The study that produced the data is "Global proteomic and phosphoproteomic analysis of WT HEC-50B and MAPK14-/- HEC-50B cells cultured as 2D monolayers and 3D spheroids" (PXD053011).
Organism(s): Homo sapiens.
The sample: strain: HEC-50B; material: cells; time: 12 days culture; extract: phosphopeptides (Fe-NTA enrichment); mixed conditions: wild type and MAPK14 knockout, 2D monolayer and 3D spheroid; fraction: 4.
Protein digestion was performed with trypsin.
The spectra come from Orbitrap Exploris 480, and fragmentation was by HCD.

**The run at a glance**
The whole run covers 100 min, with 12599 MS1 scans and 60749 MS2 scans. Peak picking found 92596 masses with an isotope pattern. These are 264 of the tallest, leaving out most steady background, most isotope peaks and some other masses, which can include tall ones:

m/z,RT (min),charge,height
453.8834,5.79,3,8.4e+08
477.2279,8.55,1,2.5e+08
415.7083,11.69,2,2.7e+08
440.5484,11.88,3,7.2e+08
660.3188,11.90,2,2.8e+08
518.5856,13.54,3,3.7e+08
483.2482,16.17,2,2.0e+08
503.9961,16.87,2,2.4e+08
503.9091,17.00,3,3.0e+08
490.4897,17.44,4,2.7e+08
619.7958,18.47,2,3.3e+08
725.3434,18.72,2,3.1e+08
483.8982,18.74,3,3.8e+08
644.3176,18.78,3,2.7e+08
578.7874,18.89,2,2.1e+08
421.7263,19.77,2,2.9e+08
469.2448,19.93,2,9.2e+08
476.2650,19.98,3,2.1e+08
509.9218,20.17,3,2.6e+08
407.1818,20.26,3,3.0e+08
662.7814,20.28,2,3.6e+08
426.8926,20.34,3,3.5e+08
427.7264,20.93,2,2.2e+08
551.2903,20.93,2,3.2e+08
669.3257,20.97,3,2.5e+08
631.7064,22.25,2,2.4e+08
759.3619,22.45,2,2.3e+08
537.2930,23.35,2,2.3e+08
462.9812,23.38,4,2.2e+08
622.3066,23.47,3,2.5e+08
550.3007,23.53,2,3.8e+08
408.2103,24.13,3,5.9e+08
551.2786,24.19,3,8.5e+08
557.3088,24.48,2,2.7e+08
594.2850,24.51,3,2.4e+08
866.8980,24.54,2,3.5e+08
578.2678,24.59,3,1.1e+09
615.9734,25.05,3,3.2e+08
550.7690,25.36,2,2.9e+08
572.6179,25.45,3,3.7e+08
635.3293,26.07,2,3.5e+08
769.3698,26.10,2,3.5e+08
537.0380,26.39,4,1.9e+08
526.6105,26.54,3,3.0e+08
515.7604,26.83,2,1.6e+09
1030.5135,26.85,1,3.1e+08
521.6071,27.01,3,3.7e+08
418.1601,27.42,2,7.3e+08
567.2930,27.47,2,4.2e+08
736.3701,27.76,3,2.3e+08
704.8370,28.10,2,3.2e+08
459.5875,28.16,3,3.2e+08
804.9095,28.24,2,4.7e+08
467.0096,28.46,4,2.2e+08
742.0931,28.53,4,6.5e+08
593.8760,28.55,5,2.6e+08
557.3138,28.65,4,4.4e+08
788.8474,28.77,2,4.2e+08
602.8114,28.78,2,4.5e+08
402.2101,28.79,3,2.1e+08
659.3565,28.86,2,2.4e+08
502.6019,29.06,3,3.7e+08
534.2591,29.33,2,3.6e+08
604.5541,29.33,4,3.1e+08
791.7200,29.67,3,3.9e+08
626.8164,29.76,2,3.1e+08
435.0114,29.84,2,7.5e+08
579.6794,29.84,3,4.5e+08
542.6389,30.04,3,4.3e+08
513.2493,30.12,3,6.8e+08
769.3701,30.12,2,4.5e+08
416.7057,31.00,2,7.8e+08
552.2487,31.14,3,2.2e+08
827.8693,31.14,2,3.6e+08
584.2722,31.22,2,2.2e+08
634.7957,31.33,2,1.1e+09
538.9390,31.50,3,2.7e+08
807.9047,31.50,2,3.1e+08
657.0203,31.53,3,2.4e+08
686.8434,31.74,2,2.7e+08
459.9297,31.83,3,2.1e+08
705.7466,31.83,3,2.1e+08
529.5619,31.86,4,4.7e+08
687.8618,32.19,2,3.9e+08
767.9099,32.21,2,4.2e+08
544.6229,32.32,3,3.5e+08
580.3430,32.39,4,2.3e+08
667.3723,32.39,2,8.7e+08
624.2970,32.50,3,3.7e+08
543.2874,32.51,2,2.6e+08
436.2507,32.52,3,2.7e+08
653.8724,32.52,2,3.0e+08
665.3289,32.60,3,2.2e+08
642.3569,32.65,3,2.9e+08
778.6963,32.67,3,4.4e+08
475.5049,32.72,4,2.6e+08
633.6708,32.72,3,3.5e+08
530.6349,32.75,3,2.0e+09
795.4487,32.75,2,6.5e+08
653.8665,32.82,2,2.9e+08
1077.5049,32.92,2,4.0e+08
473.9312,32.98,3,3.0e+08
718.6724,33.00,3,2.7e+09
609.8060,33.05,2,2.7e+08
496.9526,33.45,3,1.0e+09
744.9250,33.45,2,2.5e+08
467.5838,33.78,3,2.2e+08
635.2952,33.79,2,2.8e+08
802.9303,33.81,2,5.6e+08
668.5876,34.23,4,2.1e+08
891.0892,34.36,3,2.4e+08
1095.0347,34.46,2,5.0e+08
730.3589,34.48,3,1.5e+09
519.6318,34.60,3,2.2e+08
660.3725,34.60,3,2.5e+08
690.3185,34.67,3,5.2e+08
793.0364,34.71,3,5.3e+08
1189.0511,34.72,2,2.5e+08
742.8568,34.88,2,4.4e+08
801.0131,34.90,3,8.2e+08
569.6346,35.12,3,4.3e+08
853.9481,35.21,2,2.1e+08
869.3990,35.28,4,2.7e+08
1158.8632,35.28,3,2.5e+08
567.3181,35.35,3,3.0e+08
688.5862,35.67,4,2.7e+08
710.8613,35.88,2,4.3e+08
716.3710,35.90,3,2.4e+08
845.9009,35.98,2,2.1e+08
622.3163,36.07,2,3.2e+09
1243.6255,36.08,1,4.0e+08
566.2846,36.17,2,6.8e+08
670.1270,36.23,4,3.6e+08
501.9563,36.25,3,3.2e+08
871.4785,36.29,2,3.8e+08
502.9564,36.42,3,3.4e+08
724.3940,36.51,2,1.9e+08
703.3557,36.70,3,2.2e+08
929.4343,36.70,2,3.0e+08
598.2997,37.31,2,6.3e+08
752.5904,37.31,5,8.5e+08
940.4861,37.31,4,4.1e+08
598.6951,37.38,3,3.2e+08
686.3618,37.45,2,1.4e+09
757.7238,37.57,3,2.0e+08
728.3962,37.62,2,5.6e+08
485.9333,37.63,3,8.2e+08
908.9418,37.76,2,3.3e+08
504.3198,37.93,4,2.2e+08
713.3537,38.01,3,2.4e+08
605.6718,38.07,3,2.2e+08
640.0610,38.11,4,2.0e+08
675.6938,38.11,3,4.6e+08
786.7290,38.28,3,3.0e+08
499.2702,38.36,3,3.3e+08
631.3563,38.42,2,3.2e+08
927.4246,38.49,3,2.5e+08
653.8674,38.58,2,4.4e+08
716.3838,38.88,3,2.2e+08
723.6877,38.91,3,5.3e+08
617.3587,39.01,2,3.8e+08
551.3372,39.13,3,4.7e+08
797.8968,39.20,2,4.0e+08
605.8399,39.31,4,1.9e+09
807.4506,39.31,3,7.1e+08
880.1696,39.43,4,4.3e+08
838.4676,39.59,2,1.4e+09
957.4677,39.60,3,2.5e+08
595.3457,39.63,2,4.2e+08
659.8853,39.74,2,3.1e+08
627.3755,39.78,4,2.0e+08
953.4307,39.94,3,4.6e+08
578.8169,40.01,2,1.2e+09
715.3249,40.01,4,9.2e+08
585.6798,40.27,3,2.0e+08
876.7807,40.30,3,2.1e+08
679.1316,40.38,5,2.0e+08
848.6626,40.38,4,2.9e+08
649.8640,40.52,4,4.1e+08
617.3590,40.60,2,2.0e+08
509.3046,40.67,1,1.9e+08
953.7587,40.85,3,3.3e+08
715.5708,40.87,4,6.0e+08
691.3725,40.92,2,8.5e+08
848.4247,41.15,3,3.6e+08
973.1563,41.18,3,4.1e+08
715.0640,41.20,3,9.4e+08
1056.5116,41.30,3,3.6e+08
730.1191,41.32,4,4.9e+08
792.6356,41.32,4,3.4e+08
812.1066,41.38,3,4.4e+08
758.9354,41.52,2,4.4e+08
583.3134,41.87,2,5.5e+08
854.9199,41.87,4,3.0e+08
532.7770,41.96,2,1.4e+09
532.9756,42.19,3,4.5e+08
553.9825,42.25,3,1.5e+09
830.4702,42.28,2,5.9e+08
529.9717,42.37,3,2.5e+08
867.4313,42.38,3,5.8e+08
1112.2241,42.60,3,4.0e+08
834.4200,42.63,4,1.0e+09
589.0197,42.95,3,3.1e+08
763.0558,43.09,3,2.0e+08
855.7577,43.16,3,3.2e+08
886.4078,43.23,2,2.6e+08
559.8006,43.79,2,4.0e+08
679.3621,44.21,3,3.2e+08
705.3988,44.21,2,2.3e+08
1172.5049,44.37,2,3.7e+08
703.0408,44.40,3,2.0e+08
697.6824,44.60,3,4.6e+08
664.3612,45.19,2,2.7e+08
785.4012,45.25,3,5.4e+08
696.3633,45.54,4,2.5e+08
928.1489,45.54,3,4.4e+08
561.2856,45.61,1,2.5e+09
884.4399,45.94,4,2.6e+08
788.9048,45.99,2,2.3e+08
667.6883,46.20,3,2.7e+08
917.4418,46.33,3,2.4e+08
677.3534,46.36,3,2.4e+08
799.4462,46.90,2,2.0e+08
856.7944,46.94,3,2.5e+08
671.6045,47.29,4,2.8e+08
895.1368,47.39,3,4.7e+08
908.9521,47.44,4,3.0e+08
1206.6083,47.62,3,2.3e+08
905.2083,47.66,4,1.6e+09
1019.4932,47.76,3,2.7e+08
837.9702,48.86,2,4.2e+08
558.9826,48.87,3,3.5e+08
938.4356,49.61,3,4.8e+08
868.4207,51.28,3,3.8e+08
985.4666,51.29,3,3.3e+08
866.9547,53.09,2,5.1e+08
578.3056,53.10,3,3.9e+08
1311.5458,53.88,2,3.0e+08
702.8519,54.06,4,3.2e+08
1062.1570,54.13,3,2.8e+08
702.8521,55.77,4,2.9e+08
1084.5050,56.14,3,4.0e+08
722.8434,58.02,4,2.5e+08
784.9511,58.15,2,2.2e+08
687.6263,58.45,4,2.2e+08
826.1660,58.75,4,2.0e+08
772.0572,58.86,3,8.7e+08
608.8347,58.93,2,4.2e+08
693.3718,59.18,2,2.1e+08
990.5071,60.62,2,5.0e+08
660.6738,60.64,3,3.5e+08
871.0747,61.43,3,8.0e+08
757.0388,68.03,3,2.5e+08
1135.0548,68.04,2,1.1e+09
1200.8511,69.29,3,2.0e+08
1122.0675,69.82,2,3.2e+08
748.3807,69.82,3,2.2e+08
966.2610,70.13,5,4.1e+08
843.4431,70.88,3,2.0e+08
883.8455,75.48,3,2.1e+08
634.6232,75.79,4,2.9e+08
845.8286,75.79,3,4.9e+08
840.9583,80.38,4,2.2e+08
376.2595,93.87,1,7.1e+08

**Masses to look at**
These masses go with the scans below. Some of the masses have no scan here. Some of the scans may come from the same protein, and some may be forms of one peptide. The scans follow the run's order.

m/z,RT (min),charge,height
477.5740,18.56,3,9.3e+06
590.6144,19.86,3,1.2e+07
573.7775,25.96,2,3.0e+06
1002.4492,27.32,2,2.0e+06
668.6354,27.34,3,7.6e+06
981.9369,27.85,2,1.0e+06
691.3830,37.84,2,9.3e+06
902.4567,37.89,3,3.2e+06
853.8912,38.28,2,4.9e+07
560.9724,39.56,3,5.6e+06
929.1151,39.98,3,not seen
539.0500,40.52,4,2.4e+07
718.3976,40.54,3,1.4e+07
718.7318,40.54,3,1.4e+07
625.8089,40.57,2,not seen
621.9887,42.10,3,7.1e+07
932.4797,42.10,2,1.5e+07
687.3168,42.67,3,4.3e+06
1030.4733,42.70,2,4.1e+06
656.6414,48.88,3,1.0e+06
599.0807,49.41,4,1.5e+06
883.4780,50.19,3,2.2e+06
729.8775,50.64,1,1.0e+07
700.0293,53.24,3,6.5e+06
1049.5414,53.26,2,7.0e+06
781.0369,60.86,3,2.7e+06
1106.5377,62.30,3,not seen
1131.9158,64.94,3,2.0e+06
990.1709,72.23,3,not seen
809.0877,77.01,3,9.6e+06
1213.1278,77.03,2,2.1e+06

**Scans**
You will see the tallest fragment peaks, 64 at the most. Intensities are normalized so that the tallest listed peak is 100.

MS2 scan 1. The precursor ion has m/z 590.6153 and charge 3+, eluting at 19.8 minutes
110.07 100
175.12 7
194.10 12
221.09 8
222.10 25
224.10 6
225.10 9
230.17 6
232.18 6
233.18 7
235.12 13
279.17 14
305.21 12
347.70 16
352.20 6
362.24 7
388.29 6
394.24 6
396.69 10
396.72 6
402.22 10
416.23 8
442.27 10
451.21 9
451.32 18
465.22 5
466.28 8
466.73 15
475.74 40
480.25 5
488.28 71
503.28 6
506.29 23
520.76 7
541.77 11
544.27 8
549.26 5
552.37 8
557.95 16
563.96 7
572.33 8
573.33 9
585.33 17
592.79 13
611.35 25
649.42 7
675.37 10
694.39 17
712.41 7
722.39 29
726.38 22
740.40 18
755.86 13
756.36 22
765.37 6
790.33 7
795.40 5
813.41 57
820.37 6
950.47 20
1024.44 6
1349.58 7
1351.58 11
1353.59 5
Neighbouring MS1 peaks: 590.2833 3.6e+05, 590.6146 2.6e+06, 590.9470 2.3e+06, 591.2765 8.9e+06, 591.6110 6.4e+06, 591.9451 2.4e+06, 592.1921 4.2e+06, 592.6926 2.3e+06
Explained peaks: y(1) +K(+304.21) (451.32), y(2) +C(+57.02) (611.35), y(3) +D (726.38), y(4) +S (813.41), y(5) +H (950.47), y(5)^2 (475.74), y(6)^2 +H (544.27), y(7)^2 +P (592.79), y(8) +S(+79.97) (1351.58), b(1) +(+304.21)-G (362.24), b(5) (820.37), y(4)-H2O (795.40), y(5)-H2O^2 (466.73), b(3)-H3PO4 (488.28), b(4)-H3PO4 (585.33), b(5)-H3PO4 (722.39), precursor-H3PO4^3 (557.95), internal HS (225.10), internal PH (235.12), imm(H) (110.07), intact tag (305.21)
Interpretation: (+304.21)-GGS(+79.97)PHHSDC(+57.02)K(+304.21)
Match probability: 99%
From: Zinc finger protein 703 (ZNF703, Q9H7S9)

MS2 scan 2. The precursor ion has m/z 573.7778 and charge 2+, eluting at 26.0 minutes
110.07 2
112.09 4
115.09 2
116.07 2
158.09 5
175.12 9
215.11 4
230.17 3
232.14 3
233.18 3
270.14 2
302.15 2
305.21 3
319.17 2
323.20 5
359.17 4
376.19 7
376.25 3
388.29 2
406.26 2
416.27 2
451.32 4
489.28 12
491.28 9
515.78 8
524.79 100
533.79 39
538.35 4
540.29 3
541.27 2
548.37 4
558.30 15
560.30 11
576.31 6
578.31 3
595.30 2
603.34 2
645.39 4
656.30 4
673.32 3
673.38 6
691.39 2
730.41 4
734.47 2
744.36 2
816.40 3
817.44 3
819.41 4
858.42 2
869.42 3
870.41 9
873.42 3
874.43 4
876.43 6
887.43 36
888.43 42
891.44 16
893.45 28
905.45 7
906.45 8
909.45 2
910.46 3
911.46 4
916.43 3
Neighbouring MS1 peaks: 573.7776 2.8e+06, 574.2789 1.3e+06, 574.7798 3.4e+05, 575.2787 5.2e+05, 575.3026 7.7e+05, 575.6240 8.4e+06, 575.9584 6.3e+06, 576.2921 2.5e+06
Explained peaks: y(1) +R (175.12), y(2) +G (232.14), y(3) +S (319.17), y(4) +G (376.19), y(5) +I (489.28), b(1) +(+304.21)-A (376.25), b(2) +D (491.28), y(1)-NH3 (158.09), y(2)-NH3 (215.11), y(3)-NH3 (302.15), y(4)-NH3 (359.17), y(6)-H3PO4 (558.30), y(7)-H3PO4 (673.32), b(3)-H3PO4 (560.30), b(4)-H3PO4 (673.38), b(5)-H3PO4 (730.41), b(6)-H3PO4 (817.44), precursor-H3PO4^2 (524.79), imm(R-NH3) (112.09), intact tag (305.21)
Interpretation: (+304.21)-ADS(+79.97)IGSGR
Match probability: 99%
From: Arf-GAP with GTPase, ANK repeat and PH domain-containing protein 1 (AGAP1, Q9UPQ3)

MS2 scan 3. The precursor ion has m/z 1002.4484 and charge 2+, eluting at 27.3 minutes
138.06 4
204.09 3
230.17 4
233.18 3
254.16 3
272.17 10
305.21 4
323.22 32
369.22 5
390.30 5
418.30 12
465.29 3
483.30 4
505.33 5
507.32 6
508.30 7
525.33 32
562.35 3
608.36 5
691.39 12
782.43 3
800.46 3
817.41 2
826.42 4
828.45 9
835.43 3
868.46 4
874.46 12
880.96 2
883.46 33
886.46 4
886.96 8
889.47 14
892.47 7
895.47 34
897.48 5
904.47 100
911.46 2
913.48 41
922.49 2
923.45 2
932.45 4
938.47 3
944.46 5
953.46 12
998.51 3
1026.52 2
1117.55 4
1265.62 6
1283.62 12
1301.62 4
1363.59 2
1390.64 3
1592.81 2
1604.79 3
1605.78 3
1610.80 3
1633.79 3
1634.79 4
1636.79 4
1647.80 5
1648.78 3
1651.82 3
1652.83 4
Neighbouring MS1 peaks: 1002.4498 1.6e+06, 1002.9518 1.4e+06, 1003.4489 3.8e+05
Explained peaks: y(2) +PR (272.17), y(4) +PR (525.33), b(1) +(+304.21)-L (418.30), b(2) +S (505.33), b(3) +G (562.35), b(4) +E (691.39), b(5) +H (828.45), y(2)-H2O (254.16), y(4)-H2O (507.32), y(4)-NH3 (508.30), y(5)-H3PO4 (608.36), y(7)-H3PO4 (782.43), y(8)-H3PO4 (911.46), b(6)-H3PO4 (897.48), b(7)-H3PO4 (1026.52), a(1) (390.30), a(5) (800.46), precursor-H3PO4^2 (953.46), intact tag (305.21)
Interpretation: (+304.21)-LSGEHS(+79.97)ESST(+79.97)PRPR
Match probability: 90%
From: Pogo transposable element with ZNF domain (POGZ, Q7Z3K3)

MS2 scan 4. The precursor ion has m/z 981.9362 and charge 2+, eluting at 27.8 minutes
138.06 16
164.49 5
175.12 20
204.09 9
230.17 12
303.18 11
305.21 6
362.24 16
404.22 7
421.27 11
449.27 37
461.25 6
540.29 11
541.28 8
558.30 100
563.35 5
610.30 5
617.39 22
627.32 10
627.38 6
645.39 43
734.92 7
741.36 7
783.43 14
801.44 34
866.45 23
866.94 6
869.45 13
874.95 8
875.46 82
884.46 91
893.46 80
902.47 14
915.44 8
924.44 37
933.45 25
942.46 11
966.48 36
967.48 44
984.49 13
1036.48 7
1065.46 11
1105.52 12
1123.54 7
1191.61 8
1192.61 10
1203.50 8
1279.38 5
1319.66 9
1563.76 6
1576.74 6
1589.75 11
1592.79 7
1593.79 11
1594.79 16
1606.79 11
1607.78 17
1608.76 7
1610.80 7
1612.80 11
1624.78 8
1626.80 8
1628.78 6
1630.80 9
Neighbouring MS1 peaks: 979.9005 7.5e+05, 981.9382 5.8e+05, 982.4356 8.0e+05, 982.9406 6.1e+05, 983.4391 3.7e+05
Explained peaks: y(1) +R (175.12), y(2) +Q (303.18), y(3) +T (404.22), y(4) +G (461.25), y(5) +P (558.30), b(1) +(+304.21)-G (362.24), b(2) +S (449.27), b(4) +PV (645.39), y(5)-H2O (540.29), y(6)-H3PO4 (627.32), y(7)-H3PO4 (741.36), y(9)-H3PO4 (966.48), b(4)-H2O (627.38), b(6)-H3PO4 (801.44), a(2) (421.27), a(4) (617.39), intact tag (305.21), y(9)-H3PO4 iso1 (967.48)
Interpretation: (+304.21)-GSPVSS(+79.97)PQNS(+79.97)PGTQR
Match probability: 85%
Alternative assignments: (+304.21)-GSPVS(+79.97)SPQNS(+79.97)PGTQR - 10%
Same sequence; the site is what is uncertain.
From: E3 ubiquitin-protein ligase HECW2 (HECW2, Q9P2P5)

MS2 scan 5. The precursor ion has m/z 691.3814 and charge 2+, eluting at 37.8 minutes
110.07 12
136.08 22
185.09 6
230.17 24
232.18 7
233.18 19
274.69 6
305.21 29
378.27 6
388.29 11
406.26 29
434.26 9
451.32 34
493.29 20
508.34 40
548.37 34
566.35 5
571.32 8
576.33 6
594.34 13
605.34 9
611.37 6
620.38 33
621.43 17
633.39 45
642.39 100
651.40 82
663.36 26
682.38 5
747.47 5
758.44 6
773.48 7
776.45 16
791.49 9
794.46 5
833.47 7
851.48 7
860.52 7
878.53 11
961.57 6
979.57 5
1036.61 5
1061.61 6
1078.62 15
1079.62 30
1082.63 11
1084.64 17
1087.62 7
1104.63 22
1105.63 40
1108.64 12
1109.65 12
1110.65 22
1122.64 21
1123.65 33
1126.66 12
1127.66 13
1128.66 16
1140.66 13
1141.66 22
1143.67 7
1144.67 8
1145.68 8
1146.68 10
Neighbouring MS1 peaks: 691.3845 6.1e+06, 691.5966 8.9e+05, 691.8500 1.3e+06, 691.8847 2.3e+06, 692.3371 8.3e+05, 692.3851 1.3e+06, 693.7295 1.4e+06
Explained peaks: y(1) +K(+304.21) (451.32), y(2) +G (508.34), y(3) +L (621.43), b(1) +(+304.21)-T (406.26), b(2) +S (493.29), b(3) +T (594.34), y(5)-H3PO4 (791.49), y(6)-H3PO4 (878.53), b(3)-H2O (576.33), b(4)-H3PO4 (663.36), b(5)-H3PO4 (776.45), b(6)-H3PO4 (833.47), a(1) (378.27), a(3) (566.35), precursor-H3PO4^2 (642.39), precursor-H2O^2 (682.38), intact tag (305.21)
Interpretation: (+304.21)-TSTS(+79.97)LGK(+304.21)
Match probability: 98%
From: Specifically androgen-regulated gene protein (SARG, Q9BW04)

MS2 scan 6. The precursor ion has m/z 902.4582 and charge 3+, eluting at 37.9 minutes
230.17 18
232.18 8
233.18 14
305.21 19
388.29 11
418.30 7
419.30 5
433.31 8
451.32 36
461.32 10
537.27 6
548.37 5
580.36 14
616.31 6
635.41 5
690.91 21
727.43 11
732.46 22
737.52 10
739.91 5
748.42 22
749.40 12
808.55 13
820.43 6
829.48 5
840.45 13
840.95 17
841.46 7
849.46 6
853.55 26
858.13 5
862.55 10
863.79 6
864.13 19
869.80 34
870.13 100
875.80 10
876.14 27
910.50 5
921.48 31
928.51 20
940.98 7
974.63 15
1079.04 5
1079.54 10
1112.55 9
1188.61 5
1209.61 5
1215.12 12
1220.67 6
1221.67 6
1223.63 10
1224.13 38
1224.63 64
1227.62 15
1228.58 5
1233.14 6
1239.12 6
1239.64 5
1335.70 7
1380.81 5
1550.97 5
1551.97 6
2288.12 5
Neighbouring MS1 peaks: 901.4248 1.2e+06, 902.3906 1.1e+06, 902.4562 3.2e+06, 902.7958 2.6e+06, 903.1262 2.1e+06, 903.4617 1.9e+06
Explained peaks: y(1) +K(+304.21) (451.32), y(2) +E (580.36), y(3) +F (727.43), y(5) +SN (928.51), b(1) +(+304.21)-R (461.32), b(7) (1380.81), b(7)^2 (690.91), b(8)^2 +D (748.42), y(5)-H2O (910.50), y(7)-H3PO4 (1112.55), b(8)-NH3^2 (739.91), b(10)-H3PO4^2 (840.45), b(12)-H3PO4^2 (940.98), b(14)-H3PO4^2 (1079.04), precursor-H3PO4^3 (869.80), intact tag (305.21), b(10)-H3PO4^2 iso1 (840.95), precursor-H3PO4^3 iso1 (870.13), b(14)-H3PO4^2 iso1 (1079.54)
Interpretation: (+304.21)-RK(+304.21)PSTSDDS(+79.97)DSNFEK(+304.21)
Match probability: 95%
Alternative assignments: (+304.21)-RK(+304.21)PSTSDDSDS(+79.97)NFEK(+304.21) - 5%
Same sequence; the site is what is uncertain.
From: DNA topoisomerase 2-alpha (TOP2A, P11388)

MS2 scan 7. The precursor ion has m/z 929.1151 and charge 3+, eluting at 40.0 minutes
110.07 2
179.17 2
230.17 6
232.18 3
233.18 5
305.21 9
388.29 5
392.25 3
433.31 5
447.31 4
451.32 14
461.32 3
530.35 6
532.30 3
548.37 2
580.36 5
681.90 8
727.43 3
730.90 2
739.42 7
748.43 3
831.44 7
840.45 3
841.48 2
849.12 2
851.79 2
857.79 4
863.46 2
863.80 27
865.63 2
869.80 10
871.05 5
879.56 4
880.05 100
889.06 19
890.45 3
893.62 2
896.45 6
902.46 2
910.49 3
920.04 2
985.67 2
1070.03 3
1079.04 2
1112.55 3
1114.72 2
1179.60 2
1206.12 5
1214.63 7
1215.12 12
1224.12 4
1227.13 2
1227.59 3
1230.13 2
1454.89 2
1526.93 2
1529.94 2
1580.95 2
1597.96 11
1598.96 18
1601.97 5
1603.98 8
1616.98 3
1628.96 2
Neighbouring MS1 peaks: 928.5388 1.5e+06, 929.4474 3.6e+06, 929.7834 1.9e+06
Against scan 6, this peptide measures about 79.97 Da heavier. Recurring here: that scan's b(1), y(1), y(2) and y(3). Shifted by that mass, divided by the ion's charge: scan 6's b(7)^2 to 730.90.
Explained peaks: y(1) +K(+304.21) (451.32), y(2) +E (580.36), y(3) +F (727.43), y(4) +N (841.48), b(1) +(+304.21)-R (461.32), b(2) +K(+304.21) (893.62), b(2)^2 (447.31), b(7)^2 (730.90), y(5)-H3PO4 (910.49), y(7)-H3PO4 (1112.55), y(8)-H3PO4 (1227.59), b(4)-H3PO4^2 (530.35), b(7)-H3PO4^2 (681.90), b(8)-H3PO4^2 (739.42), b(10)-H3PO4^2 (840.45), a(2) (865.63), precursor-H3PO4^3 (896.45), intact tag (305.21)
Interpretation: (+304.21)-RK(+304.21)PS(+79.97)TSDDSDS(+79.97)NFEK(+304.21)
Match probability: 90%
From: DNA topoisomerase 2-alpha (TOP2A, P11388)

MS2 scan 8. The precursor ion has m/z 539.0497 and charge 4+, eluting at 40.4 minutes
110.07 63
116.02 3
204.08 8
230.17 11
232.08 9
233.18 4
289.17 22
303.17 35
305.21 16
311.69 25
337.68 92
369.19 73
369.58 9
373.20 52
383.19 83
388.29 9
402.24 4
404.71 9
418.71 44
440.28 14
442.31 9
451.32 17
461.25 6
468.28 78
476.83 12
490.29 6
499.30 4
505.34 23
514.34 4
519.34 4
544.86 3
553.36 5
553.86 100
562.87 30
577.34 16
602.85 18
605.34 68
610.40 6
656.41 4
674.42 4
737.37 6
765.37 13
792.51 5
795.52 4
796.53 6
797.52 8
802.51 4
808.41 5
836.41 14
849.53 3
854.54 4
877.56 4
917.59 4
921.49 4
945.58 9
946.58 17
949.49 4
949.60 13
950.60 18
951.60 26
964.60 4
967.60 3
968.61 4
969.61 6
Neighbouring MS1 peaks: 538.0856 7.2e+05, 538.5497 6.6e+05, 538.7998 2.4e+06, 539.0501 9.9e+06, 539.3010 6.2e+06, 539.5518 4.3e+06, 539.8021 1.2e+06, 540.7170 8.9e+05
Explained peaks: y(1) +K(+304.21) (451.32), y(2)^2 +K(+304.21) (442.31), y(5)^2 +PGS(+79.97) (602.85), y(5)^3 (402.24), b(1) +(+304.21)-Y (468.28), b(2) +H (605.34), b(2)^2 (303.17), b(3) +C(+57.02) (765.37), b(3)^2 (383.19), b(4) +A (836.41), b(4)^2 (418.71), b(5) +I (949.49), y(3)-H3PO4^2 (476.83), y(4)-H3PO4^2 (505.34), y(5)-H3PO4^2 (553.86), y(6)-H3PO4^2 (610.40), a(1) (440.28), a(2) (577.34), a(3) (737.37), a(4) (808.41), a(5) (921.49), internal C(+57.02)A-CO (204.08), internal C(+57.02)A (232.08), imm(H) (110.07), intact tag (305.21)
Interpretation: (+304.21)-YHC(+57.02)AIPGS(+79.97)K(+304.21)K(+304.21)
Match probability: 99%
From: Intermembrane lipid transfer protein VPS13C (VPS13C, Q709C8)

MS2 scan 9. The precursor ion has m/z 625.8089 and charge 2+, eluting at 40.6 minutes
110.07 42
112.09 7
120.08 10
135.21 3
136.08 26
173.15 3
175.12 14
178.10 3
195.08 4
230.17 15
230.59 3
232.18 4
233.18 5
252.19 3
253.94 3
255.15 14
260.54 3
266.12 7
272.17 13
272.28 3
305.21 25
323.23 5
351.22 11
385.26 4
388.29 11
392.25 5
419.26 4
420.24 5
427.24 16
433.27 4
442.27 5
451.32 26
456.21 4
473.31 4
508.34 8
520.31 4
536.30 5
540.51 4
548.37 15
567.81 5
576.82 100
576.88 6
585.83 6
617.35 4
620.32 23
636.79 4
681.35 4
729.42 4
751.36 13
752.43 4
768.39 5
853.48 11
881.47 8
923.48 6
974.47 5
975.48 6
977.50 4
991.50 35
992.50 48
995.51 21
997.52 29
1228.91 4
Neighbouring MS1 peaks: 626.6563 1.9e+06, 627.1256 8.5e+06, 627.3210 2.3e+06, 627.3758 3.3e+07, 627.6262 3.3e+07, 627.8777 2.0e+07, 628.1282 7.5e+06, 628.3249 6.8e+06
Explained peaks: y(1) +R (175.12), y(2) +P (272.17), y(3) +L (385.26), b(1) +(+304.21)-S (392.25), b(3) +GS (536.30), y(2)-NH3 (255.15), b(4)-H2O (681.35), b(5)-H3PO4 (768.39), b(6)-H3PO4 (881.47), precursor-H3PO4^2 (576.82), imm(R-NH3) (112.09), imm(Y) (136.08), intact tag (305.21)
Interpretation: (+304.21)-SGSYS(+79.97)LPR
Match probability: 95%
From: Specifically androgen-regulated gene protein (SARG, Q9BW04)

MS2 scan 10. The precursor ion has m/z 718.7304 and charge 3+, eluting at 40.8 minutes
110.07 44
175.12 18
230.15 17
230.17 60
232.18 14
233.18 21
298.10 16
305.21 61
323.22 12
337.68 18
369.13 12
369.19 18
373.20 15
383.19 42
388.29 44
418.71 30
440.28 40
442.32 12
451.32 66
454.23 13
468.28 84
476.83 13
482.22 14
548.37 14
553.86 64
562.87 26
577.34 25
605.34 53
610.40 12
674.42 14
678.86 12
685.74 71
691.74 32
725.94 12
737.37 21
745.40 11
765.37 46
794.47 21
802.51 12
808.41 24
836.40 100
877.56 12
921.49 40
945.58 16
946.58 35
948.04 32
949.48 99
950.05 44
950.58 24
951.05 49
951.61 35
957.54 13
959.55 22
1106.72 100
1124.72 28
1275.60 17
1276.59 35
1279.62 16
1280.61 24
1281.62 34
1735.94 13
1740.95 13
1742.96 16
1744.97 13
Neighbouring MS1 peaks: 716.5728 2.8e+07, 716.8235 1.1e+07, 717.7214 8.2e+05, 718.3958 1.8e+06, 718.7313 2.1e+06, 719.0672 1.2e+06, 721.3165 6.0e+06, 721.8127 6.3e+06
Explained peaks: y(1) +K(+304.21) (451.32), y(2)^2 +K(+304.21) (442.32), b(1) +(+304.21)-Y (468.28), b(2) +H (605.34), b(3) +C(+57.02) (765.37), b(3)^2 (383.19), b(4) +A (836.40), b(4)^2 (418.71), b(5) +I (949.48), y(3)-H3PO4^2 (476.83), y(5)-H3PO4 (1106.72), y(5)-H3PO4^2 (553.86), y(6)-H3PO4^2 (610.40), y(8)-H3PO4^2 (725.94), y(9)-H3PO4^2 (794.47), a(1) (440.28), a(2) (577.34), a(3) (737.37), a(4) (808.41), a(5) (921.49), precursor-H3PO4^3 (685.74), internal HC(+57.02) (298.10), internal HC(+57.02)A (369.13), internal HC(+57.02)AI (482.22), imm(H) (110.07), intact tag (305.21)
Interpretation: (+304.21)-YHC(+57.02)AIPGS(+79.97)K(+304.21)K(+304.21) as its M+1 isotope
Match probability: 99%
From: Intermembrane lipid transfer protein VPS13C (VPS13C, Q709C8)

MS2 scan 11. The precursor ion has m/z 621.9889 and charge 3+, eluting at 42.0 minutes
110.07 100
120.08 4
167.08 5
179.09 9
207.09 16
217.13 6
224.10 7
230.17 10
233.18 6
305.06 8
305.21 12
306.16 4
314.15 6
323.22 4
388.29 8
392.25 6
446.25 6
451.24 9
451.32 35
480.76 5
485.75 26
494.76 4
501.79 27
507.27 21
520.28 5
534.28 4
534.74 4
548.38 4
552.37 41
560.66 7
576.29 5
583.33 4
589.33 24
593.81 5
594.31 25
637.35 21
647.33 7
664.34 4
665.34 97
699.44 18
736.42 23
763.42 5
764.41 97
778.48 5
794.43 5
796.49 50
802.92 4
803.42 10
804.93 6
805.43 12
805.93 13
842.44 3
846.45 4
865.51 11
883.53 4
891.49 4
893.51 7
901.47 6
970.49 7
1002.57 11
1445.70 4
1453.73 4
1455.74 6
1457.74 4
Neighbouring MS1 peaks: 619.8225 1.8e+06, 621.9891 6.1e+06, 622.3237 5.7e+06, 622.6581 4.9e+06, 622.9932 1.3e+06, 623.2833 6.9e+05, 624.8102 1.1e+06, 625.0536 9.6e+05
Explained peaks: y(1) +K(+304.21) (451.32), y(2) +T (552.37), y(3) +F (699.44), y(4) +P (796.49), b(1) +(+304.21)-S (392.25), b(2) +D (507.27), b(3) +S (594.31), b(4) +A (665.34), b(5) +V (764.41), b(6) +H (901.47), b(6)^2 (451.24), b(7)^2 +S(+79.97) (534.74), y(4)-H2O (778.48), y(5)-H3PO4 (865.51), y(6)-H3PO4 (1002.57), y(6)-H3PO4^2 (501.79), b(3)-H2O (576.29), b(4)-H2O (647.33), b(7)-H3PO4 (970.49), b(7)-H3PO4^2 (485.75), a(4) (637.35), a(5) (736.42), precursor-H3PO4^3 (589.33), internal HS(+79.97) (305.06), imm(H) (110.07), imm(F) (120.08), intact tag (305.21)
Interpretation: (+304.21)-SDSAVHS(+79.97)PFTK(+304.21)
Match probability: 99%
From: Ubiquitin-associated protein 2-like (UBAP2L, Q14157)

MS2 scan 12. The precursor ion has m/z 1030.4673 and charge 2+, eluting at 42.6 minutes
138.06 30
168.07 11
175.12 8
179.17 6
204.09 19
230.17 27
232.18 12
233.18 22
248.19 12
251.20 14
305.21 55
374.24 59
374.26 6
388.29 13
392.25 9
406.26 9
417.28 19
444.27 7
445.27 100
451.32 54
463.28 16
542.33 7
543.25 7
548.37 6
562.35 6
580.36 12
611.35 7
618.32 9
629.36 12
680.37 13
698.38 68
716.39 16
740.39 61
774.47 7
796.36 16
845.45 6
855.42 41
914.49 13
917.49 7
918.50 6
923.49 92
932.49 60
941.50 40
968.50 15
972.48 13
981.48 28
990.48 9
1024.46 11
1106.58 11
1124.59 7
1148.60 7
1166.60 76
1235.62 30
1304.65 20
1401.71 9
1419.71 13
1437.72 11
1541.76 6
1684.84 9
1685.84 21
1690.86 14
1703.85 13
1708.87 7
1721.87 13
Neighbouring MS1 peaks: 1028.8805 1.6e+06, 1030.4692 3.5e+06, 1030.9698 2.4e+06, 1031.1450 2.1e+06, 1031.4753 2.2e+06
Explained peaks: y(1) +K(+304.21) (451.32), y(2) +E (580.36), y(3) +C(+57.02) (740.39), y(4) +D (855.42), y(5) +L (968.50), y(7) +PT (1166.60), b(2) +(+304.21)-S(+79.97)A (543.25), y(2)-H2O (562.35), y(7)-H2O (1148.60), y(8)-H3PO4 (1235.62), y(8)-H3PO4^2 (618.32), y(10)-H3PO4 (1419.71), b(2)-H3PO4 (445.27), b(3)-H3PO4 (542.33), b(4)-H3PO4 (629.36), b(5)-H3PO4 (796.36), precursor-H3PO4^2 (981.48), intact tag (305.21)
Interpretation: (+304.21)-S(+79.97)APSS(+79.97)PTLDC(+57.02)EK(+304.21)
Match probability: 95%
From: Nuclear distribution protein nudE-like 1 (NDEL1, Q9GZM8)

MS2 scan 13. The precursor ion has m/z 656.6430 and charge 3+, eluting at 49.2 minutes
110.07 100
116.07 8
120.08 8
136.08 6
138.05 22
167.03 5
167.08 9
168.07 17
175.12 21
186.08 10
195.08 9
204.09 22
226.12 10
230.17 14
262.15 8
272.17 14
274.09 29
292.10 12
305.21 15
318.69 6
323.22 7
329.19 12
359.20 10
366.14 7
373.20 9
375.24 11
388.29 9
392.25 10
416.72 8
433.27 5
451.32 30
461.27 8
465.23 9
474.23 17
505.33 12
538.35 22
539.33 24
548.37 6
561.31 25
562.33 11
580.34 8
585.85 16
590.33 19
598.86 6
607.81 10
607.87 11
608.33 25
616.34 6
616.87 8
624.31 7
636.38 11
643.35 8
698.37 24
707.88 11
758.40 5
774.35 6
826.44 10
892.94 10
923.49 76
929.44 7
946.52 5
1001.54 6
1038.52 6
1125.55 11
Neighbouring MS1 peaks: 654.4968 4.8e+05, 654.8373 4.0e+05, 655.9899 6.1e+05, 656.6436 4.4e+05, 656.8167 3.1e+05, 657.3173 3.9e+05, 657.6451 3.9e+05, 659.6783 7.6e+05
Explained peaks: y(1) +R (175.12), y(2) +S (262.15), y(3) +L (375.24), y(4) +W (561.31), y(5) +H (698.37), y(6) +Q (826.44), y(7) +P (923.49), y(8) +D (1038.52), y(9) +S (1125.55), b(1) +(+304.21)-S (392.25), b(2)-H3PO4 (461.27), b(3)-H3PO4 (608.33), b(4)-H3PO4^2 (373.20), b(5)-H3PO4^2 (416.72), b(6)-H3PO4^2 (474.23), internal PQ (226.12), imm(H) (110.07), imm(F) (120.08), intact tag (305.21)
Interpretation: (+304.21)-SS(+79.97)FHSDPQHWLSR
Match probability: 95%
From: Specifically androgen-regulated gene protein (SARG, Q9BW04)

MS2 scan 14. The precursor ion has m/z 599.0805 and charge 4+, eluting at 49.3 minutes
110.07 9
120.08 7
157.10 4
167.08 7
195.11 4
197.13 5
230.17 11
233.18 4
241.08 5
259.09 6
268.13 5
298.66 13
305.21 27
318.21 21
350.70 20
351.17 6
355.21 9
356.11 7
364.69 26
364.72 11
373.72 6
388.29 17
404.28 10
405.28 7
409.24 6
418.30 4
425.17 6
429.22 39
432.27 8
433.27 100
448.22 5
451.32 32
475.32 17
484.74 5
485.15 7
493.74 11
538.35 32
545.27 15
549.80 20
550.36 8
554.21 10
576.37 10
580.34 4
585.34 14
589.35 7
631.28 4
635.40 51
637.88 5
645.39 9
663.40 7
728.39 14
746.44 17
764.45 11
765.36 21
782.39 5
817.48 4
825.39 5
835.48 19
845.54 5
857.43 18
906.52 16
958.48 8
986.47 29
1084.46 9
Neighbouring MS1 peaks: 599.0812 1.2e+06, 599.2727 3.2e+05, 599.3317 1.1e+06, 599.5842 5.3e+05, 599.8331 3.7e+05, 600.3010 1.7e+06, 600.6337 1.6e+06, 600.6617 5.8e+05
Explained peaks: y(1) +K(+304.21) (451.32), y(2) +S (538.35), y(3) +P (635.40), y(3)^2 (318.21), y(5) +PL (845.54), b(1) +(+304.21)-V (404.28), b(2) +A (475.32), b(3) +T (576.37), b(4) +S (663.40), b(5) +T (764.45), b(6) +A (835.48), b(7) +A (906.52), b(4)-H2O (645.39), b(5)-H2O (746.44), b(6)-H2O (817.48), intact tag (305.21)
Interpretation: (+304.21)-VATSTAAPPPPSS(+79.97)PLPSK(+304.21)
Match probability: 75%
Alternative assignments: (+304.21)-VATSTAAPPPPS(+79.97)SPLPSK(+304.21) - 20%
Same sequence; the site is what is uncertain.
From: Ubiquitin-associated protein 2-like (UBAP2L, Q14157)

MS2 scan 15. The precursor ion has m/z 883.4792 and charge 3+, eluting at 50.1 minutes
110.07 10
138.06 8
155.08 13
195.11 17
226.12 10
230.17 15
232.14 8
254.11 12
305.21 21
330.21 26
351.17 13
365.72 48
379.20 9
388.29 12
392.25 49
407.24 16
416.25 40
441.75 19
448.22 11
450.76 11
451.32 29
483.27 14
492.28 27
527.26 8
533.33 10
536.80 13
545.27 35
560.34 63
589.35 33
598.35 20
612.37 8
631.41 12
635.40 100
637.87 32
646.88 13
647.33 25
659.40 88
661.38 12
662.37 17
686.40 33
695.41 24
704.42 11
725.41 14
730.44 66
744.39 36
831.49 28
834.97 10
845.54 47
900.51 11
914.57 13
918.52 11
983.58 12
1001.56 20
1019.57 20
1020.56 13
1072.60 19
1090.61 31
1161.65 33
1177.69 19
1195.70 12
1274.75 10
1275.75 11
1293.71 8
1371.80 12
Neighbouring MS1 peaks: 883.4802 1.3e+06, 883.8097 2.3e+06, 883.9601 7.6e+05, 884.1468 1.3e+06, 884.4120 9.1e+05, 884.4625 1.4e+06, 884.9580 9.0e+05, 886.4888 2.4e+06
Explained peaks: y(1) +K(+304.21) (451.32), y(3) +PS (635.40), y(5) +PL (845.54), y(11)^2 (744.39), b(1) +(+304.21)-S (392.25), b(3) +PA (560.34), b(4) +V (659.40), b(5) +A (730.44), b(6) +T (831.49), b(7) +S (918.52), b(8) +T (1019.57), b(9) +A (1090.61), b(10) +A (1161.65), y(6)-H3PO4 (914.57), y(9)-H3PO4 (1195.70), y(9)-H3PO4^2 (598.35), y(10)-H3PO4^2 (646.88), y(11)-H3PO4^2 (695.41), b(7)-H2O (900.51), b(8)-H2O (1001.56), b(9)-H2O (1072.60), a(4) (631.41), internal PP (195.11), internal PPPS (379.20), intact tag (305.21)
Interpretation: (+304.21)-SPAVATSTAAPPPPSS(+79.97)PLPSK(+304.21)
Match probability: 95%
Alternative assignments: (+304.21)-SPAVATSTAAPPPPS(+79.97)SPLPSK(+304.21) - 5%
Same sequence; the site is what is uncertain.
From: Ubiquitin-associated protein 2-like (UBAP2L, Q14157)

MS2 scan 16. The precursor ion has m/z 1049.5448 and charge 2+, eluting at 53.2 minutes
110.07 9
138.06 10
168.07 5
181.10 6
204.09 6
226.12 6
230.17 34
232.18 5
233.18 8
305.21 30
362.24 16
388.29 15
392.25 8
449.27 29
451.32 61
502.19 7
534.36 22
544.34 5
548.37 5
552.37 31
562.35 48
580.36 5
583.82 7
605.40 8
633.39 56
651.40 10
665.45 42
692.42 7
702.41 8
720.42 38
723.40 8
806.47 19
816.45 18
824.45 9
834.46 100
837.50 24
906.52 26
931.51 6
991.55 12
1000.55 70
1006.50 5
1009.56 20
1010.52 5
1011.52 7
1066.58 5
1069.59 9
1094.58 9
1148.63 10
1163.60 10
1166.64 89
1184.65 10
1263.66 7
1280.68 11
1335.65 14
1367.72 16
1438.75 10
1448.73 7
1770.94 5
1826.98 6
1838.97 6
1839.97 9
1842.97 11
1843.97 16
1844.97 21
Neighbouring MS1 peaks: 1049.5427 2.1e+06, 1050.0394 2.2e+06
Explained peaks: y(1) +K(+304.21) (451.32), y(2) +T (552.37), y(3) +L (665.45), y(5) +GD (837.50), b(1) +(+304.21)-G (362.24), b(2) +S (449.27), b(3) +L (562.35), b(4) +A (633.39), b(5) +S (720.42), b(6) +N (834.46), b(7) +P (931.51), b(8) +Y (1094.58), y(6)-H3PO4 (906.52), y(7)-H3PO4 (1069.59), y(8)-H3PO4 (1166.64), y(8)-H3PO4^2 (583.82), y(9)-H3PO4 (1280.68), y(10)-H3PO4 (1367.72), y(11)-H3PO4 (1438.75), b(3)-H2O (544.34), b(5)-H2O (702.41), b(6)-H2O (816.45), b(9)-H3PO4 (1163.60), b(11)-H3PO4 (1335.65), b(12)-H3PO4 (1448.73), a(3) (534.36), a(4) (605.40), a(5) (692.42), a(6) (806.47), a(8) (1066.58), precursor-H3PO4^2 (1000.55), intact tag (305.21)
Interpretation: (+304.21)-GSLASNPYS(+79.97)GDLTK(+304.21)
Match probability: 99%
From: Ubiquitin-associated protein 2-like (UBAP2L, Q14157)

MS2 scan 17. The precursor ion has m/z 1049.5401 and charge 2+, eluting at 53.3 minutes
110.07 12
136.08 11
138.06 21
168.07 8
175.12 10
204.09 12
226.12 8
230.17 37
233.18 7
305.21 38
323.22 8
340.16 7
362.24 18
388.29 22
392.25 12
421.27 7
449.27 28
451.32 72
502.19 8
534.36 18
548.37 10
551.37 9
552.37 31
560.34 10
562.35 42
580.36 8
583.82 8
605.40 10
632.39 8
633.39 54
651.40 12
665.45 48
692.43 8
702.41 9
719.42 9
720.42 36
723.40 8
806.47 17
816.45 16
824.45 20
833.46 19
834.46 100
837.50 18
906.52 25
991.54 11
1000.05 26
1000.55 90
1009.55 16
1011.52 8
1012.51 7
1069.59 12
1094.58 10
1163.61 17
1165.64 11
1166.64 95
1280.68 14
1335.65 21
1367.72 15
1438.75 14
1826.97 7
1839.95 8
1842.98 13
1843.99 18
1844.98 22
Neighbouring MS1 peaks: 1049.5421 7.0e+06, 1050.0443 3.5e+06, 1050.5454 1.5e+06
Same precursor as scan 16 and at about the same time. Recurring here: that scan's b(4), b(5), b(6), b(8), y(1), y(2), y(3) and y(5).
Explained peaks: y(1) +K(+304.21) (451.32), y(2) +T (552.37), y(3) +L (665.45), y(5) +GD (837.50), b(1) +(+304.21)-G (362.24), b(2) +S (449.27), b(3) +L (562.35), b(4) +A (633.39), b(5) +S (720.42), b(6) +N (834.46), b(8) +PY (1094.58), y(6)-H3PO4 (906.52), y(7)-H3PO4 (1069.59), y(8)-H3PO4 (1166.64), y(8)-H3PO4^2 (583.82), y(9)-H3PO4 (1280.68), y(10)-H3PO4 (1367.72), y(11)-H3PO4 (1438.75), b(5)-H2O (702.41), b(6)-H2O (816.45), b(9)-H3PO4 (1163.61), b(11)-H3PO4 (1335.65), a(2) (421.27), a(3) (534.36), a(4) (605.40), a(5) (692.43), a(6) (806.47), precursor-H3PO4^2 (1000.55), imm(Y) (136.08), intact tag (305.21)
Interpretation: (+304.21)-GSLASNPYS(+79.97)GDLTK(+304.21)
Match probability: 99%
From: Ubiquitin-associated protein 2-like (UBAP2L, Q14157)

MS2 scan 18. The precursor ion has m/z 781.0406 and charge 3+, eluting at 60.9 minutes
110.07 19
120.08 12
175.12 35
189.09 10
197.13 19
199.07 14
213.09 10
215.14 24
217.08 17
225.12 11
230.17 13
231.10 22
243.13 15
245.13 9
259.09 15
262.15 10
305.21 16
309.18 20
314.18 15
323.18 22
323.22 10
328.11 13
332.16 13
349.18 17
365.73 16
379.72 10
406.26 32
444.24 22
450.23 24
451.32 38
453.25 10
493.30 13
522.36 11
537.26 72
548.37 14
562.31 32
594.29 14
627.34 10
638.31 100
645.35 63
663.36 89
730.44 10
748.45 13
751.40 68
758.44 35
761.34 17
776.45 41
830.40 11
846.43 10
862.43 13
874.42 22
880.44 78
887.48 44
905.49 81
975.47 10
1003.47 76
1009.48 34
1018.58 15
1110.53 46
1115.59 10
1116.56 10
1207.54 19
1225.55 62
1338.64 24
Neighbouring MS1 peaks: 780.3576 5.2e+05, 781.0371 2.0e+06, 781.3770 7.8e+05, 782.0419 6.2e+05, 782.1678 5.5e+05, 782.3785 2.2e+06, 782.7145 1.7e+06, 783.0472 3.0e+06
Explained peaks: y(1) +R (175.12), y(2) +S (262.15), y(3) +S (349.18), y(4) +T (450.23), y(5) +S (537.26), y(6) +T (638.31), y(7) +L (751.40), y(8) +E (880.44), y(9) +E (1009.48), y(10) +T (1110.53), y(11) +D (1225.55), y(12) +I (1338.64), b(1) +(+304.21)-T (406.26), b(2) +S (493.30), b(4) +S(+79.97)T (761.34), b(5) +L (874.42), b(6) +E (1003.47), b(7) +I (1116.56), y(2)-NH3 (245.13), y(3)-NH3 (332.16), y(8)-H2O (862.43), y(11)-H2O (1207.54), b(3)-H3PO4 (562.31), b(4)-H3PO4 (663.36), b(5)-H3PO4 (776.45), b(6)-H3PO4 (905.49), b(7)-H3PO4 (1018.58), a(5) (846.43), a(6) (975.47), internal TS (189.09), internal TL-H2O (197.13), internal DT-H2O (199.07), internal TE-H2O (213.09), internal TL (215.14), internal DT (217.08), internal LE-H2O (225.12), internal TE (231.10), internal LE (243.13), internal EE (259.09), intact tag (305.21)
Interpretation: (+304.21)-TSS(+79.97)TLEIDTEELTSTSSR
Match probability: 80%
Alternative assignments: (+304.21)-TSST(+79.97)LEIDTEELTSTSSR - 10%; (+304.21)-TS(+79.97)STLEIDTEELTSTSSR - 5%
Same sequence; the site is what is uncertain.
From: E3 ubiquitin-protein ligase HECW2 (HECW2, Q9P2P5)

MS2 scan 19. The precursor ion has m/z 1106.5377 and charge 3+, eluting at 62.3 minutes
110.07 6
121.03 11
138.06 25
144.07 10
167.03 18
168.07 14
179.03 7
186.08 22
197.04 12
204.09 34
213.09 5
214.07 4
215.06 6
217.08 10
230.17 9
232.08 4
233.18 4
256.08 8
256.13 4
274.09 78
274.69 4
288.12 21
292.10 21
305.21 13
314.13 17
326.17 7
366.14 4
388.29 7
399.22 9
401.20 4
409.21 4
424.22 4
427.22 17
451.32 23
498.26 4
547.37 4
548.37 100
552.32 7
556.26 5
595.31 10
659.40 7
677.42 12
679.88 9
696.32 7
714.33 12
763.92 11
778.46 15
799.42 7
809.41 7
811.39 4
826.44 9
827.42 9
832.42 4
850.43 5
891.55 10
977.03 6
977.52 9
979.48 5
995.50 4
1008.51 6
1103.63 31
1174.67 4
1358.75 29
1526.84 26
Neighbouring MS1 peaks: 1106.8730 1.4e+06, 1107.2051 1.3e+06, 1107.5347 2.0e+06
Explained peaks: imm(H) (110.07), intact tag (305.21)
Interpretation: (+304.21)-LHVC(+57.02)EDC(+57.02)GFTSSRPDTYAQHRALHR
Match probability: 20%
Alternative assignments: (+304.21)-AC(+57.02)WSLGNAYTALGN(+0.98)HDQAM(+15.99)HFAEK(+304.21) - 20%; (+304.21)-AC(+57.02)WSLGN(+0.98)AYTALGNHDQAM(+15.99)HFAEK(+304.21) - 15%

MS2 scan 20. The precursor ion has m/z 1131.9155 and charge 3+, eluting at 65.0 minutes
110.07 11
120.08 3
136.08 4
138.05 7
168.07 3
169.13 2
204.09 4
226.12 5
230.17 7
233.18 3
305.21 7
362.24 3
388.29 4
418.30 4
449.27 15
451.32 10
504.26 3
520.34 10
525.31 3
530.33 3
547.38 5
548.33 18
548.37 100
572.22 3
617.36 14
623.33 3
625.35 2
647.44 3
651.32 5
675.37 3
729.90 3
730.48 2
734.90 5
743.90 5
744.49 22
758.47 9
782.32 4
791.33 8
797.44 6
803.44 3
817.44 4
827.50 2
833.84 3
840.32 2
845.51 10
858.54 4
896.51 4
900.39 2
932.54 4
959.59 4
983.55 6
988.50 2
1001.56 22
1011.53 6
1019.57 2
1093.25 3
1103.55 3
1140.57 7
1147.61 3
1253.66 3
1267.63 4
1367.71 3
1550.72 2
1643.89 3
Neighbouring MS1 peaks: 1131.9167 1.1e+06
Explained peaks: y(1) +K(+304.21) (451.32), y(2) +P (548.37), y(3) +V (647.44), y(4) +P (744.49), y(5) +N (858.54), y(6) +T (959.59), y(12) (1643.89), y(18)^2 (1147.61), b(1) +(+304.21)-G (362.24), b(2) +S (449.27), b(3) +V (548.33), b(5) +PL (758.47), b(6) +S (845.51), b(7) +S (932.54), b(3)-H2O (530.33), b(6)-H2O (827.50), b(8)-H3PO4 (1001.56), a(3) (520.34), a(5) (730.48), internal PPATH (504.26), internal PDETE (572.22), internal PPATHF (651.32), imm(H) (110.07), imm(F) (120.08), intact tag (305.21)
Interpretation: (+304.21)-GSVPLSSS(+79.97)PPATHFPDETEITNPVPK(+304.21) as its M+1 isotope
Match probability: 70%
Alternative assignments: (+304.21)-GSVPLSSSPPAT(+79.97)HFPDETEITNPVPK(+304.21) as its M+1 isotope - 20%; (+304.21)-GSVPLSSSPPATHFPDET(+79.97)EITNPVPK(+304.21) as its M+1 isotope - 5%
Same sequence; the site is what is uncertain.
From: DNA topoisomerase 2-alpha (TOP2A, P11388)

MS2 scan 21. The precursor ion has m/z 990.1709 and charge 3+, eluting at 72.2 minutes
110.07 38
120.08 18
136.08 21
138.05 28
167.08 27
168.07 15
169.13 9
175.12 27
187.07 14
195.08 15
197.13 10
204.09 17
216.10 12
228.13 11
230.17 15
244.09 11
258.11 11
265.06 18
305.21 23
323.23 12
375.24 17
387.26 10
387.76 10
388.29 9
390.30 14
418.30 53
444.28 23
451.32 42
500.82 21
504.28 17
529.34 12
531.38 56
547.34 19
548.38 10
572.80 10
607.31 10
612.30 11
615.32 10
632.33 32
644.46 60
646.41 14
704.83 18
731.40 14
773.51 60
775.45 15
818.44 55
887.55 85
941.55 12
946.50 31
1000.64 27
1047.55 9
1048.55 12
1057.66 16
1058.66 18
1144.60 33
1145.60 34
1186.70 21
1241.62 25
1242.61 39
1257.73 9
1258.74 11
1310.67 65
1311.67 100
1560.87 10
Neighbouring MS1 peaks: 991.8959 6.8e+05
Explained peaks: y(1) +R (175.12), y(3) +TV (375.24), y(4) +E (504.28), y(5) +Q (632.33), y(6) +V (731.40), y(7) +S (818.44), y(8) +Q (946.50), y(9) +T (1047.55), y(10) +P (1144.60), y(10)^2 (572.80), y(12)^2 +PS(+79.97) (704.83), b(1) +(+304.21)-I (418.30), b(2) +L (531.38), b(3) +L (644.46), b(4) +E (773.51), b(5) +N (887.55), b(6) +L (1000.64), b(7) +G (1057.66), b(8) +E (1186.70), b(9) +A (1257.73), y(11)-H3PO4^2 (607.31), y(12)-H3PO4 (1310.67), a(1) (390.30), internal GE (187.07), internal SQ (216.10), internal NL (228.13), internal EN (244.09), internal QE (258.11), internal PS(+79.97) (265.06), intact tag (305.21), y(9) iso1 (1048.55), b(7) iso1 (1058.66), y(10) iso1 (1145.60), b(9) iso1 (1258.74), y(12)-H3PO4 iso1 (1311.67)
Interpretation: (+304.21)-ILLENLGEASSQPS(+79.97)PTQSVQETVR as its M+1 isotope
Match probability: 98%
From: Intermembrane lipid transfer protein VPS13C (VPS13C, Q709C8)

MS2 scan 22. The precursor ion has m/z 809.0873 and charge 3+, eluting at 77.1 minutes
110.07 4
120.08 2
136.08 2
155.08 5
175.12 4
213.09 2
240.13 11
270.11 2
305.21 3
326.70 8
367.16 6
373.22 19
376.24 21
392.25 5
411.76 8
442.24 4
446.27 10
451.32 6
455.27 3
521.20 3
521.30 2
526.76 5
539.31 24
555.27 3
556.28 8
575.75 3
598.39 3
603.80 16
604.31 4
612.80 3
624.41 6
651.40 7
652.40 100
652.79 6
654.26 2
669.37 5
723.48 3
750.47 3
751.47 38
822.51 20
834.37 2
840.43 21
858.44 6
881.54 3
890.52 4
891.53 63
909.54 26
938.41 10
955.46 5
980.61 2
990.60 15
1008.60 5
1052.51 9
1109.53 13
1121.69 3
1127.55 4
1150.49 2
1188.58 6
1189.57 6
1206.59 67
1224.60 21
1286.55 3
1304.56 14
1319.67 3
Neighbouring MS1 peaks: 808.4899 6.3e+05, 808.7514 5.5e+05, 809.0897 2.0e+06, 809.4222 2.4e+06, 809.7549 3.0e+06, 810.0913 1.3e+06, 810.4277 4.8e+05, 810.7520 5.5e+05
Explained peaks: y(1) +R (175.12), y(3) +PT (373.22), y(5) +NS(+79.97) (654.26), y(8) +GNI (938.41), y(10) +PD (1150.49), y(10)^2 (575.75), y(12) +PG (1304.56), y(12)^2 (652.79), b(1) +(+304.21)-S (392.25), b(2) +F (539.31), b(3) +L (652.40), b(4) +V (751.47), b(5) +A (822.51), b(6) +S (909.54), b(7) +V (1008.60), b(8) +L (1121.69), y(4)-H3PO4 (442.24), y(5)-H3PO4 (556.28), y(6)-H3PO4 (669.37), y(8)-H3PO4 (840.43), y(9)-H3PO4 (955.46), y(10)-H3PO4 (1052.51), y(10)-H3PO4^2 (526.76), y(11)-H3PO4 (1109.53), y(11)-H3PO4^2 (555.27), y(12)-H3PO4 (1206.59), y(12)-H2O (1286.55), y(12)-H3PO4^2 (603.80), y(13)-H3PO4 (1319.67), b(2)-H2O (521.30), b(6)-H2O (891.53), b(7)-H2O (990.60), a(3) (624.41), a(4) (723.48), a(6) (881.54), a(7) (980.61), internal PG (155.08), internal PD (213.09), internal GPD (270.11), internal PGPD (367.16), imm(F) (120.08), intact tag (305.21)
Interpretation: (+304.21)-SFLVASVLPGPDGNINS(+79.97)PTR
Match probability: 99%
From: Pogo transposable element with ZNF domain (POGZ, Q7Z3K3)

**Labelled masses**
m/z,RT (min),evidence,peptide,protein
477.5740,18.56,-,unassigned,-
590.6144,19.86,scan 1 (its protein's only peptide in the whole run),(+304.21)-GGS(+79.97)PHHSDC(+57.02)K(+304.21),ZNF703 (rests on one peptide)
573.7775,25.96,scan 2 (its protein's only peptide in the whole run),(+304.21)-ADS(+79.97)IGSGR,AGAP1 (rests on one peptide)
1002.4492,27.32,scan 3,(+304.21)-LSGEHS(+79.97)ESST(+79.97)PRPR,POGZ
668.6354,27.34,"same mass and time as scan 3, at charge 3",(+304.21)-LSGEHS(+79.97)ESST(+79.97)PRPR,POGZ
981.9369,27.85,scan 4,(+304.21)-GSPVSS(+79.97)PQNS(+79.97)PGTQR (site uncertain),HECW2
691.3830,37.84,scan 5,(+304.21)-TSTS(+79.97)LGK(+304.21),SARG
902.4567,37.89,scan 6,(+304.21)-RK(+304.21)PSTSDDS(+79.97)DSNFEK(+304.21) (site uncertain),TOP2A
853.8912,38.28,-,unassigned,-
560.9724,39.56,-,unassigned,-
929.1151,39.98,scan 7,(+304.21)-RK(+304.21)PS(+79.97)TSDDSDS(+79.97)NFEK(+304.21),TOP2A
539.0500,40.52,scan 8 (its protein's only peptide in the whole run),(+304.21)-YHC(+57.02)AIPGS(+79.97)K(+304.21)K(+304.21),VPS13C (rests on one peptide)
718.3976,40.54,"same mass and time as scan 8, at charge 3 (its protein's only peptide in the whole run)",(+304.21)-YHC(+57.02)AIPGS(+79.97)K(+304.21)K(+304.21),VPS13C (rests on one peptide)
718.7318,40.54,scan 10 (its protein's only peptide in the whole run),(+304.21)-YHC(+57.02)AIPGS(+79.97)K(+304.21)K(+304.21) as its M+1 isotope,VPS13C (rests on one peptide)
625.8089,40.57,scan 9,(+304.21)-SGSYS(+79.97)LPR,SARG
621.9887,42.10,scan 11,(+304.21)-SDSAVHS(+79.97)PFTK(+304.21),UBAP2L
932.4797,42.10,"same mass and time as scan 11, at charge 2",(+304.21)-SDSAVHS(+79.97)PFTK(+304.21),UBAP2L
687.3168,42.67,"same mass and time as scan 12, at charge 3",(+304.21)-S(+79.97)APSS(+79.97)PTLDC(+57.02)EK(+304.21),NDEL1
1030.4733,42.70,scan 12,(+304.21)-S(+79.97)APSS(+79.97)PTLDC(+57.02)EK(+304.21),NDEL1
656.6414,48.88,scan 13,(+304.21)-SS(+79.97)FHSDPQHWLSR,SARG
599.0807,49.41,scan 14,(+304.21)-VATSTAAPPPPSS(+79.97)PLPSK(+304.21) (site uncertain),UBAP2L
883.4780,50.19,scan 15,(+304.21)-SPAVATSTAAPPPPSS(+79.97)PLPSK(+304.21) (site uncertain),UBAP2L
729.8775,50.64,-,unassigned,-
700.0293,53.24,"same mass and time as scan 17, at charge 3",(+304.21)-GSLASNPYS(+79.97)GDLTK(+304.21),UBAP2L
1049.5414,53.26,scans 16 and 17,(+304.21)-GSLASNPYS(+79.97)GDLTK(+304.21),UBAP2L
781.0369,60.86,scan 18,(+304.21)-TSS(+79.97)TLEIDTEELTSTSSR (site uncertain),HECW2
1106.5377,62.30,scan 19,(+304.21)-LHVC(+57.02)EDC(+57.02)GFTSSRPDTYAQHRALHR (only a guess),-
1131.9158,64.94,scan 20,(+304.21)-GSVPLSSS(+79.97)PPATHFPDETEITNPVPK(+304.21) as its M+1 isotope (site uncertain),TOP2A
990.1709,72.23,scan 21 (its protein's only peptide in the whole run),(+304.21)-ILLENLGEASSQPS(+79.97)PTQSVQETVR as its M+1 isotope,VPS13C (rests on one peptide)
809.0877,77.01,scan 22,(+304.21)-SFLVASVLPGPDGNINS(+79.97)PTR,POGZ
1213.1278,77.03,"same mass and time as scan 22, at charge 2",(+304.21)-SFLVASVLPGPDGNINS(+79.97)PTR,POGZ

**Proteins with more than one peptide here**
- Scans 3 and 22: 2 peptides of Pogo transposable element with ZNF domain (POGZ, Q7Z3K3). These scans cover residues 1322-1341 and 1359-1372 of its 1410 residues.
- Scans 4 and 18: 2 peptides of E3 ubiquitin-protein ligase HECW2 (HECW2, Q9P2P5). These scans cover residues 388-405 and 1166-1180 of its 1572 residues.
- Scans 5, 9 and 13: 3 peptides of Specifically androgen-regulated gene protein (SARG, Q9BW04). These scans cover residues 129-136, 312-324 and 505-511 of its 601 residues.
- Scans 6, 7 and 20: 2 peptides of DNA topoisomerase 2-alpha (TOP2A, P11388). These scans cover residues 1386-1411 and 1466-1480 of its 1531 residues.
- Scans 8, 10 and 21: 2 peptides of Intermembrane lipid transfer protein VPS13C (VPS13C, Q709C8). These scans cover residues 1881-1904 and 3634-3643 of its 3753 residues.
- Scans 11, 14, 15, 16 and 17: 4 peptides of Ubiquitin-associated protein 2-like (UBAP2L, Q14157). These scans cover residues 410-420, 439-459 and 851-864 of its 1087 residues.